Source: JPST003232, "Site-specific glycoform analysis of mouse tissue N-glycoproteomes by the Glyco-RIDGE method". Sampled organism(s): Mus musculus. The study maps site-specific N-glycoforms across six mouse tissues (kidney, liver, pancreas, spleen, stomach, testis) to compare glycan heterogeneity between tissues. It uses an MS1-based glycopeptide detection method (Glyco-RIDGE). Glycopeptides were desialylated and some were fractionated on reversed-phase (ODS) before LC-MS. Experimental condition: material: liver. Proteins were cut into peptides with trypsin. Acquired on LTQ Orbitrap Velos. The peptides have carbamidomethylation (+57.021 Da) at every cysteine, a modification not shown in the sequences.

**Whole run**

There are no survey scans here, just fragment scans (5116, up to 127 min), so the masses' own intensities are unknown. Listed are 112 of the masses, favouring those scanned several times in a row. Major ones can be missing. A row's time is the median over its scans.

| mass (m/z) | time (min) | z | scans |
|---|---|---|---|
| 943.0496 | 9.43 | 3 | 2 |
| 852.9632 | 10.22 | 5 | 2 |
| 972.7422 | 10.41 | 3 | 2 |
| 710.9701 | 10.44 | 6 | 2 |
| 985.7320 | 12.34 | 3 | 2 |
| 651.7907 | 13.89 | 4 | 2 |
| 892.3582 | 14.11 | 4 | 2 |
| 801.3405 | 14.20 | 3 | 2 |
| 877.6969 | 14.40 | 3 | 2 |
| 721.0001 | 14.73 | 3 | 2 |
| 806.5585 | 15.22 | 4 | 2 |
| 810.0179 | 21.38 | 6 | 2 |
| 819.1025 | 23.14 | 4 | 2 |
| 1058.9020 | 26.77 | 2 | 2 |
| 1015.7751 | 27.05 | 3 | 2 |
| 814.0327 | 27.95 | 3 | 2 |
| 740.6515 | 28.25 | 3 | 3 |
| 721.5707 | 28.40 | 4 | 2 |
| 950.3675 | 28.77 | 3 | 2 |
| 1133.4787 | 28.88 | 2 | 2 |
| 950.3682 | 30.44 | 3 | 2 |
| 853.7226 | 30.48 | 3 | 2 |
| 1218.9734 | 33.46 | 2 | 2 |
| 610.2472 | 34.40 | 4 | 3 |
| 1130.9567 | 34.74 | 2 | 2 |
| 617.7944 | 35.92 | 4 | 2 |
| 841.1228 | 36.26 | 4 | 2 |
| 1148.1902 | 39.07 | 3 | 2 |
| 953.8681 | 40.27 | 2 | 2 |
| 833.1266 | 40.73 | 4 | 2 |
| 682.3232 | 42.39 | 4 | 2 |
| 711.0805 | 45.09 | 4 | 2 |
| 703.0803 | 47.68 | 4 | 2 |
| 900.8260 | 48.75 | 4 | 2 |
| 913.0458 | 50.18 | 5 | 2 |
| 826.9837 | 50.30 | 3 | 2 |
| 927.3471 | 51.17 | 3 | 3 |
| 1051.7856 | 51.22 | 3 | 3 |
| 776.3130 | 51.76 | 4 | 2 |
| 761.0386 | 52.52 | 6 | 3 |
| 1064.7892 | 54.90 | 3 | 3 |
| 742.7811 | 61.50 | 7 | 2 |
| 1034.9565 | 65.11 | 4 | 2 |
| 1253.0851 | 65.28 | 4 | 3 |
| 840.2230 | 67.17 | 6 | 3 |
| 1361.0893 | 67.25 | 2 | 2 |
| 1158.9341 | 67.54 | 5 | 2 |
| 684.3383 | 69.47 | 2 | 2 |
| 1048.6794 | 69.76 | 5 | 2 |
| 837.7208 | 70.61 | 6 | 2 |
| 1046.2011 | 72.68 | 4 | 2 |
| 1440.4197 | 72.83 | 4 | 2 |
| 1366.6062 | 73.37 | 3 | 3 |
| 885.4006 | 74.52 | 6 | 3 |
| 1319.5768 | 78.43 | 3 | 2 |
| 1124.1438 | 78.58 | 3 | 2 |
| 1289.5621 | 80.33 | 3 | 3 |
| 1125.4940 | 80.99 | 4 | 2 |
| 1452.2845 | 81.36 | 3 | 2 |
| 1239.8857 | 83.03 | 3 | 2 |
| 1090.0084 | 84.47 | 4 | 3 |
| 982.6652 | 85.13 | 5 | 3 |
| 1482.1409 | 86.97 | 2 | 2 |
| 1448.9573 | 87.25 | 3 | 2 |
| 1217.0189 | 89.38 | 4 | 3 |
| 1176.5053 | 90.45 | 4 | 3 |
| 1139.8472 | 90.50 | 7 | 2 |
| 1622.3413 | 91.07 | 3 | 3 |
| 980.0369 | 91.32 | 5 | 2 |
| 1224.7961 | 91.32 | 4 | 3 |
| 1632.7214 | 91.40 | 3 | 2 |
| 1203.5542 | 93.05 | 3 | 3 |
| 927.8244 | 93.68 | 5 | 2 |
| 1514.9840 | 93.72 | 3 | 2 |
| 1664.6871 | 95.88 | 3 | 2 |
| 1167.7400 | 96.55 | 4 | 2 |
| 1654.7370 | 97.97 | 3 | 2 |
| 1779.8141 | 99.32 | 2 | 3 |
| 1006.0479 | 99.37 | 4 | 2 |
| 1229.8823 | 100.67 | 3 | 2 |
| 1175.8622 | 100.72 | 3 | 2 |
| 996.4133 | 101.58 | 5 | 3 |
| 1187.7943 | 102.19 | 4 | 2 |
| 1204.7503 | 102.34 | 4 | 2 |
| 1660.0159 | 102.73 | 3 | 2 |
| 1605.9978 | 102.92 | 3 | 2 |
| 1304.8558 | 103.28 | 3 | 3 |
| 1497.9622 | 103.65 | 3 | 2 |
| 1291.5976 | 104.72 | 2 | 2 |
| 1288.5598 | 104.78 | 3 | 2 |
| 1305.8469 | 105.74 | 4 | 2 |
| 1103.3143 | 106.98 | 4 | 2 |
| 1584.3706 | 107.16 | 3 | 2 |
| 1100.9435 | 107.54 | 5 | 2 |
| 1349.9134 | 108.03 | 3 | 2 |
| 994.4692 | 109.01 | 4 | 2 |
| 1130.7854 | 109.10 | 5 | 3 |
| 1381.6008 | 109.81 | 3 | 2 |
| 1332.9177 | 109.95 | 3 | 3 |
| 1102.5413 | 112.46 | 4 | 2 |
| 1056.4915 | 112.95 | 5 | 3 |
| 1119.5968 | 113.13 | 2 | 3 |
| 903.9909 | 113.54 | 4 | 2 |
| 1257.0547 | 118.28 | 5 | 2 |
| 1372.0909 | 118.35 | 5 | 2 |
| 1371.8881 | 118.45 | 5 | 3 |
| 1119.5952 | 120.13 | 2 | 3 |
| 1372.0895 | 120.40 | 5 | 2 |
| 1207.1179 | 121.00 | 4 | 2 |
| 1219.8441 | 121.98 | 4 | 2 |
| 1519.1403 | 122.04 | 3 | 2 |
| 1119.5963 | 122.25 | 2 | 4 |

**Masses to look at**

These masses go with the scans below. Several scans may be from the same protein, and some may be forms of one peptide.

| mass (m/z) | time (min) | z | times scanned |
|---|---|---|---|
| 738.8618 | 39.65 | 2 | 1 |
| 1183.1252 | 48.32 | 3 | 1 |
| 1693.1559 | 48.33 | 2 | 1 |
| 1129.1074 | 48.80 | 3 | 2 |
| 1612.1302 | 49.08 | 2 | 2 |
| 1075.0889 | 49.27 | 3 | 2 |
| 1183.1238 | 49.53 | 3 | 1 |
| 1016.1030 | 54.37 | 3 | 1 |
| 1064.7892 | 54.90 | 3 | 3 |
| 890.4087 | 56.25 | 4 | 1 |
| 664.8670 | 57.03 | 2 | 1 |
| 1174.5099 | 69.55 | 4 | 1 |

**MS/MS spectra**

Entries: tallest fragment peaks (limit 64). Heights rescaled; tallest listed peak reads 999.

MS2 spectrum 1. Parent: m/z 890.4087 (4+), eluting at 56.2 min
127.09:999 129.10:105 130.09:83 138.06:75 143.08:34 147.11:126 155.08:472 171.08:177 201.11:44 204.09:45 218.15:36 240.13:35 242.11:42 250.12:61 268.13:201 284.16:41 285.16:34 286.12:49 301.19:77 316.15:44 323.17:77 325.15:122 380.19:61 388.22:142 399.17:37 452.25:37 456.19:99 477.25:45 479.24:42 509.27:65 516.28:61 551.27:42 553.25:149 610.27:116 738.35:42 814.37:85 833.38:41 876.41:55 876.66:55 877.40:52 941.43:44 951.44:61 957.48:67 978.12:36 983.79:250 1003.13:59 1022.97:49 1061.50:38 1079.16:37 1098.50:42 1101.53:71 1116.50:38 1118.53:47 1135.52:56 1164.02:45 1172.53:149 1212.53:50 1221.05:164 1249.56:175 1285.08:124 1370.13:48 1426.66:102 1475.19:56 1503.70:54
Fragment matches:
- a2, 127.09
- y1-H2O, 129.10
- y1-NH3, 130.09
- internal P[Oxidation]G-CO, 143.08
- y1, 147.11
- b2, 155.08
- internal P[Oxidation]G, 171.08
- y2, 218.15
- a3, 240.13
- internal P[Oxidation]GA, 242.11
- b3-H2O, 250.12
- b3, 268.13
- internal P[Oxidation]GL, 284.16
- internal GPM, 286.12
- b4, 325.15
- y4, 388.22
- internal P[Oxidation]GPM, 399.17
- internal PP[Oxidation]GLA, 452.25
- internal P[Oxidation]GPMG, 456.19
- y10++, 479.24
- internal PP[Oxidation]GLAG, 509.27
- y6, 516.28
- y12++, 551.27
- b6, 553.25
- b7, 610.27
- y26+++, 814.37
- y27+++, 833.38
- b10, 877.40
- y31+++, 951.44
- y10, 957.48
- y32+++, 983.79
- y22++, 1022.97
- b12, 1061.50
- y12, 1101.53
- b13, 1118.53
- y37+++, 1135.52
- y25-NH3++, 1164.02
- y25++, 1172.53
- y26-NH3++, 1212.53
- y26++, 1221.05
- y27++, 1249.56
- y28++, 1285.08
- y30++, 1370.13
- y31++, 1426.66
- y32++, 1475.19
- y33++, 1503.70
Top hit: GPP[Oxidation]GPMGPP[Oxidation]GLAGPP[Oxidation]GESGREGSP[Oxidation]GAEGSP[Oxidation]GRDGAP[Oxidation]GAK 65% / GP[Oxidation]PGPMGPP[Oxidation]GLAGPP[Oxidation]GESGREGSP[Oxidation]GAEGSP[Oxidation]GRDGAP[Oxidation]GAK 5%

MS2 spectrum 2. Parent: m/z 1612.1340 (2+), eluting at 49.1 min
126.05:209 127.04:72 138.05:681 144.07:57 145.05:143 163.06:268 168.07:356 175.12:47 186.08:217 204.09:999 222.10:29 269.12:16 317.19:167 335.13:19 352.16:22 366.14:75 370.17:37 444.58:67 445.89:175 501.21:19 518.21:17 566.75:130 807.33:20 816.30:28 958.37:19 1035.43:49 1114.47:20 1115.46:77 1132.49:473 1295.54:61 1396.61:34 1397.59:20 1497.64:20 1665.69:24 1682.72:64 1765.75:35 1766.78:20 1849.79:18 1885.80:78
Fragment matches:
- ox HexNAc fragment, 138.05
- ox HexNAc fragment, 144.07
- ox HexNAc-2H2O, 168.07
- y1, 175.12
- ox HexNAc-H2O, 186.08
- ox HexNAc, 204.09
- b3-H2O, 269.12
- y3, 317.19
- ox HexHexNAc, 366.14
- b4-H2O, 370.17
- y10++, 566.75
- y7, 807.33
- y9, 1035.43
- y10-H2O, 1114.47
- y10-NH3, 1115.46
- y10, 1132.49
- y11, 1295.54
- y12, 1396.61
- y13, 1497.64
- Y0, 1682.72
- Y1, 1885.80
Top hit: N[Glycan:HexNAc2Hex7]ATTYPPMCSQDAAR 90%

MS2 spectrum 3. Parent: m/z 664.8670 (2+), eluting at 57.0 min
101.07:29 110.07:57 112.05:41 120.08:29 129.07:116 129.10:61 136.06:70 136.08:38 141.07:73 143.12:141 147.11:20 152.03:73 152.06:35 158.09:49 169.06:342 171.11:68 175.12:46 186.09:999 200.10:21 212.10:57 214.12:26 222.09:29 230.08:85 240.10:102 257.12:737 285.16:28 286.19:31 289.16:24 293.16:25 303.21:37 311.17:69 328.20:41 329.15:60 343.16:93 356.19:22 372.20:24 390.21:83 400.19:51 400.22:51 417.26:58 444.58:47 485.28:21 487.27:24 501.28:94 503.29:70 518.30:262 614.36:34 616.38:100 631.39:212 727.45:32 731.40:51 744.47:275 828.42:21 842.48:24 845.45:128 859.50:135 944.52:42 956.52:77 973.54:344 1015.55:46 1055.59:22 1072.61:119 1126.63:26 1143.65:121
Fragment matches:
- Imm-Q, 101.07
- y1-H2O, 129.10
- internal AV-CO, 143.12
- y1, 147.11
- a2, 158.09
- b2-NH3, 169.06
- internal AV, 171.11
- b2, 186.09
- internal QA, 200.10
- internal VN, 214.12
- internal ND, 230.08
- b3-NH3, 240.10
- b3, 257.12
- internal AVN, 285.16
- y2-NH3, 286.19
- y2, 303.21
- a4, 328.20
- internal VND, 329.15
- internal NDL, 343.16
- b4, 356.19
- internal TNR, 372.20
- y3, 417.26
- internal ITNR, 485.28
- y8++, 487.27
- y4-NH3, 501.28
- y4, 518.30
- y5-NH3, 614.36
- y5, 631.39
- y6-NH3, 727.45
- y6, 744.47
- y7-NH3, 842.48
- y7, 859.50
- y8-NH3, 956.52
- y8, 973.54
- y9-NH3, 1055.59
- y9, 1072.61
- y10-NH3, 1126.63
- y10, 1143.65
Top hit: GQAVNDLITNRK 99%

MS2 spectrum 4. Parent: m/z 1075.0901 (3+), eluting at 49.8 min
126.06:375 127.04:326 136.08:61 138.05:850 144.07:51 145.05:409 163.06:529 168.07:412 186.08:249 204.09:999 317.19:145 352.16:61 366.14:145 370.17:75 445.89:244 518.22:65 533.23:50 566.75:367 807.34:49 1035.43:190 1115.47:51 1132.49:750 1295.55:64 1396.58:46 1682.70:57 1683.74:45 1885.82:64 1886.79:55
Fragment matches:
- Imm-Y, 136.08
- ox HexNAc fragment, 138.05
- ox HexNAc fragment, 144.07
- ox HexNAc-2H2O, 168.07
- ox HexNAc-H2O, 186.08
- ox HexNAc, 204.09
- y3, 317.19
- ox HexHexNAc, 366.14
- b4-H2O, 370.17
- y9++, 518.22
- b5-H2O, 533.23
- y10++, 566.75
- y7, 807.34
- y9, 1035.43
- y10-NH3, 1115.47
- y10, 1132.49
- y11, 1295.55
- y12, 1396.58
- Y0, 1682.70
- Y1, 1885.82
Top hit: N[Glycan:HexNAc2Hex7]ATTYPPMCSQDAAR 90%

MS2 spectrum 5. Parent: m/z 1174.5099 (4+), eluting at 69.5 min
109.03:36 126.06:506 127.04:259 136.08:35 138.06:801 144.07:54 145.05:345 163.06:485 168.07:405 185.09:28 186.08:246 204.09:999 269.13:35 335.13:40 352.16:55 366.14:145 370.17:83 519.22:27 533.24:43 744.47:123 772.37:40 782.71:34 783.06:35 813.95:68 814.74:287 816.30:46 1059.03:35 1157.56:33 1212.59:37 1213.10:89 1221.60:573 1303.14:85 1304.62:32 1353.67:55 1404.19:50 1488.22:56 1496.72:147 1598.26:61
Fragment matches:
- Imm-Y, 136.08
- ox HexNAc fragment, 138.06
- ox HexNAc fragment, 144.07
- ox HexNAc-2H2O, 168.07
- ox HexNAc-H2O, 186.08
- ox HexNAc, 204.09
- b3-H2O, 269.13
- ox HexHexNAc, 366.14
- b4-H2O, 370.17
- b5-H2O, 533.24
- y6, 744.47
- y15++, 813.95
- y22+++, 814.74
- y19++, 1059.03
- y22-H2O++, 1212.59
- y22-NH3++, 1213.10
- y22++, 1221.60
- y23++, 1303.14
- y24++, 1353.67
- y25++, 1404.19
- Y0++, 1496.72
- Y1++, 1598.26
Top hit: N[Glycan:HexNAc2Hex8]ATTYPPMCSQDAARGQAVNDLITNRK 90%

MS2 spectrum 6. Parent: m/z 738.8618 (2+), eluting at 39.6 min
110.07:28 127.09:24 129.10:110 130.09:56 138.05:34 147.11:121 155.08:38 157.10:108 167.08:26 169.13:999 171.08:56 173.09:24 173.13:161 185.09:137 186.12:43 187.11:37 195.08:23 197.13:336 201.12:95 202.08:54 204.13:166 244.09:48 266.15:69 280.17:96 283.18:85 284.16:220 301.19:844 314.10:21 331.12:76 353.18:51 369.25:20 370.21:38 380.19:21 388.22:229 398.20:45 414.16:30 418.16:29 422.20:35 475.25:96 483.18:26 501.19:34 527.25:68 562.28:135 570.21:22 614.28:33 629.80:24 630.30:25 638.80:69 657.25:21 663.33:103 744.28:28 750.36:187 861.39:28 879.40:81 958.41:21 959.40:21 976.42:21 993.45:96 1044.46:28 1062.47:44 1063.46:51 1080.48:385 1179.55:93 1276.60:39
Fragment matches:
- internal PG-CO, 127.09
- y1-H2O, 129.10
- y1-NH3, 130.09
- y1, 147.11
- internal PG, 155.08
- internal SP-CO, 157.10
- internal SP-H2O, 167.08
- internal PV-CO, 169.13
- a2, 173.13
- internal SP, 185.09
- y2-H2O, 186.12
- y2-NH3, 187.11
- internal PV, 197.13
- b2, 201.12
- internal SN, 202.08
- y2, 204.13
- internal NE, 244.09
- b3-H2O, 280.17
- y3-H2O, 283.18
- y3-NH3, 284.16
- y3, 301.19
- internal SNE, 331.12
- y4-H2O, 370.21
- y4, 388.22
- internal PVSN, 398.20
- internal SNES, 418.16
- y5, 475.25
- internal PVSNE, 527.25
- y6, 562.28
- internal PVSNES, 614.28
- y13-H2O++, 629.80
- y13-H2O++ isotope, 630.30
- y13++, 638.80
- y7, 663.33
- y8, 750.36
- y9-H2O, 861.39
- y9, 879.40
- y10-NH3, 976.42
- y10, 993.45
- y11-H2O, 1062.47
- y11-NH3, 1063.46
- y11, 1080.48
- y12, 1179.55
- y13, 1276.60
Top hit: ISPVSNESTSSSPGK 99%

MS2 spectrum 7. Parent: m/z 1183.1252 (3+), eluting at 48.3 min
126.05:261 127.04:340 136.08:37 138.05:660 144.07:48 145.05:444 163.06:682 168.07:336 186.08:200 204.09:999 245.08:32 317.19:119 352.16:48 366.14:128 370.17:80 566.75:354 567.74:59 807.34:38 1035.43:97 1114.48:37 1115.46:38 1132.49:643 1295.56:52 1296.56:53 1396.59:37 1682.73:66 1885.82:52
Fragment matches:
- Imm-Y, 136.08
- ox HexNAc fragment, 138.05
- ox HexNAc fragment, 144.07
- ox HexNAc-2H2O, 168.07
- ox HexNAc-H2O, 186.08
- ox HexNAc, 204.09
- y3, 317.19
- ox HexHexNAc, 366.14
- b4-H2O, 370.17
- y10++, 566.75
- y7, 807.34
- y9, 1035.43
- y10-H2O, 1114.48
- y10-NH3, 1115.46
- y10, 1132.49
- y11, 1295.56
- y11 isotope, 1296.56
- y12, 1396.59
- Y0, 1682.73
- Y1, 1885.82
Top hit: N[Glycan:HexNAc2Hex9]ATTYPPMCSQDAAR 90%

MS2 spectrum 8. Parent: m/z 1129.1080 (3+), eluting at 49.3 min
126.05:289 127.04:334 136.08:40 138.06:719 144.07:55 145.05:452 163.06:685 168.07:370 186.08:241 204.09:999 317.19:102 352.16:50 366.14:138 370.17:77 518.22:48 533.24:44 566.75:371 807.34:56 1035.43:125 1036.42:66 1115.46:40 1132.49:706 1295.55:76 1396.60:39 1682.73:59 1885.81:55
Fragment matches:
- Imm-Y, 136.08
- ox HexNAc fragment, 138.06
- ox HexNAc fragment, 144.07
- ox HexNAc-2H2O, 168.07
- ox HexNAc-H2O, 186.08
- ox HexNAc, 204.09
- y3, 317.19
- ox HexHexNAc, 366.14
- b4-H2O, 370.17
- y9++, 518.22
- b5-H2O, 533.24
- y10++, 566.75
- y7, 807.34
- y9, 1035.43
- b9, 1036.42
- y10-NH3, 1115.46
- y10, 1132.49
- y11, 1295.55
- y12, 1396.60
- Y0, 1682.73
- Y1, 1885.81
Top hit: N[Glycan:HexNAc2Hex8]ATTYPPMCSQDAAR 90%

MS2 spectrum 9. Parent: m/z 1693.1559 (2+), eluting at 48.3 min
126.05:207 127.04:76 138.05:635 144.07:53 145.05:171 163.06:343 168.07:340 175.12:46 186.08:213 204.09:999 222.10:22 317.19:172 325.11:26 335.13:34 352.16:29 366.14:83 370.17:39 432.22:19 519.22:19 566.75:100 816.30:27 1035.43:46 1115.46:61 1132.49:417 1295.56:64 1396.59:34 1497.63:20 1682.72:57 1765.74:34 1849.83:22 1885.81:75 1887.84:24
Fragment matches:
- ox HexNAc fragment, 138.05
- ox HexNAc fragment, 144.07
- ox HexNAc-2H2O, 168.07
- y1, 175.12
- ox HexNAc-H2O, 186.08
- ox HexNAc, 204.09
- y3, 317.19
- ox HexHexNAc, 366.14
- b4-H2O, 370.17
- y4, 432.22
- y10++, 566.75
- y9, 1035.43
- y10-NH3, 1115.46
- y10, 1132.49
- y11, 1295.56
- y12, 1396.59
- Y0, 1682.72
- Y1, 1885.81
Top hit: N[Glycan:HexNAc2Hex8]ATTYPPMCSQDAAR 90%

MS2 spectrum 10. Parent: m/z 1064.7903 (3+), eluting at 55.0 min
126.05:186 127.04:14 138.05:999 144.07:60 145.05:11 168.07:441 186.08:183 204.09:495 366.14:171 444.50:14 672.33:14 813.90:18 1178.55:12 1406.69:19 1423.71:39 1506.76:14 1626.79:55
Fragment matches: none
Top hit: unknown

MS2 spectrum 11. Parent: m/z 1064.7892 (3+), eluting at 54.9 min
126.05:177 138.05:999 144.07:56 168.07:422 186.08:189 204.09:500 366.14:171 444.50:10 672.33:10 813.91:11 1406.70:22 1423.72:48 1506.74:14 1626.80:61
Fragment matches: none
Top hit: not identified

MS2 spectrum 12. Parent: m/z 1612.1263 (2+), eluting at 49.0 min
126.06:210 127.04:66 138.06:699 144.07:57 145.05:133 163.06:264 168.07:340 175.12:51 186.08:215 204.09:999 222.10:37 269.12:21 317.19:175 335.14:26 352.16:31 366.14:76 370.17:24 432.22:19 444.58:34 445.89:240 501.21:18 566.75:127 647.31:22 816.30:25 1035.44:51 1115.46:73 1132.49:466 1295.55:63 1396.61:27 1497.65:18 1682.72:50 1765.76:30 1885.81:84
Fragment matches:
- ox HexNAc fragment, 138.06
- ox HexNAc fragment, 144.07
- ox HexNAc-2H2O, 168.07
- y1, 175.12
- ox HexNAc-H2O, 186.08
- ox HexNAc, 204.09
- b3-H2O, 269.12
- y3, 317.19
- ox HexHexNAc, 366.14
- b4-H2O, 370.17
- y4, 432.22
- y10++, 566.75
- y6, 647.31
- y9, 1035.44
- y10-NH3, 1115.46
- y10, 1132.49
- y11, 1295.55
- y12, 1396.61
- y13, 1497.65
- Y0, 1682.72
- Y1, 1885.81
Top hit: N[Glycan:HexNAc2Hex7]ATTYPPMCSQDAAR 90%

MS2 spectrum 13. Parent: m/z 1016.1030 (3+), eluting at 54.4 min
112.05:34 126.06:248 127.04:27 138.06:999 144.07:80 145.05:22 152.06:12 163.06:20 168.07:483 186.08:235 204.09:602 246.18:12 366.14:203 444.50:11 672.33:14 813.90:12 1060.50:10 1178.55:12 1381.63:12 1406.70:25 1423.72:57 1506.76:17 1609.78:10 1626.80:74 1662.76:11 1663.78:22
Fragment matches: none
Top hit: no peptide assigned

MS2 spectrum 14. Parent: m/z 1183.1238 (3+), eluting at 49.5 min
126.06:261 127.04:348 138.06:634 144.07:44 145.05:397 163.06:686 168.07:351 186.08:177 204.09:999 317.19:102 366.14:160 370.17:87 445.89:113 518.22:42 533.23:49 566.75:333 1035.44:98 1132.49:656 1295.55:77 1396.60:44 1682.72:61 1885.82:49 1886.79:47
Fragment matches:
- ox HexNAc fragment, 138.06
- ox HexNAc fragment, 144.07
- ox HexNAc-2H2O, 168.07
- ox HexNAc-H2O, 186.08
- ox HexNAc, 204.09
- y3, 317.19
- ox HexHexNAc, 366.14
- b4-H2O, 370.17
- y9++, 518.22
- b5-H2O, 533.23
- y10++, 566.75
- y9, 1035.44
- y10, 1132.49
- y11, 1295.55
- y12, 1396.60
- Y0, 1682.72
- Y1, 1885.82
Top hit: N[Glycan:HexNAc2Hex9]ATTYPPMCSQDAAR 90%

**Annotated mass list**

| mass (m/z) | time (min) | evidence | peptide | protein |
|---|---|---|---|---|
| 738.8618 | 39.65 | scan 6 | ISPVSNESTSSSPGK | Pex14 |
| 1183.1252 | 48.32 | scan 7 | N[Glycan:HexNAc2Hex9]ATTYPPMCSQDAAR | Ces1f |
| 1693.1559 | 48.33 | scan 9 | N[Glycan:HexNAc2Hex8]ATTYPPMCSQDAAR | Ces1f |
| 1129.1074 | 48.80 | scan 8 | N[Glycan:HexNAc2Hex8]ATTYPPMCSQDAAR | Ces1f |
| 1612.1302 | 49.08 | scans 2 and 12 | N[Glycan:HexNAc2Hex7]ATTYPPMCSQDAAR | Ces1f |
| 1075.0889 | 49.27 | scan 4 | N[Glycan:HexNAc2Hex7]ATTYPPMCSQDAAR | Ces1f |
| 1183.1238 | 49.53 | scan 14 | N[Glycan:HexNAc2Hex9]ATTYPPMCSQDAAR | Ces1f |
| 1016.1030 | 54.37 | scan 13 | no label | - |
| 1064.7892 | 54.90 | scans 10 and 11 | no label | - |
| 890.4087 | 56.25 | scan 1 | GPP[Oxidation]GPMGPP[Oxidation]GLAGPP[Oxidation]GESGREGSP[Oxidation]GAEGSP[Oxidation]GRDGAP[Oxidation]GAK (uncertain) | Col1a1, if the peptide is right |
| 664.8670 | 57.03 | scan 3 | GQAVNDLITNRK | Ces1f |
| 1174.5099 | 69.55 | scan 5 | N[Glycan:HexNAc2Hex8]ATTYPPMCSQDAARGQAVNDLITNRK | Ces1f |

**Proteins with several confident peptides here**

- Scans 2, 3, 4, 5, 7, 8, 9, 12 and 14: 3 peptides of Carboxylesterase 1F (Ces1f, Q91WU0). These scans cover residues 79-105 of its 561 residues.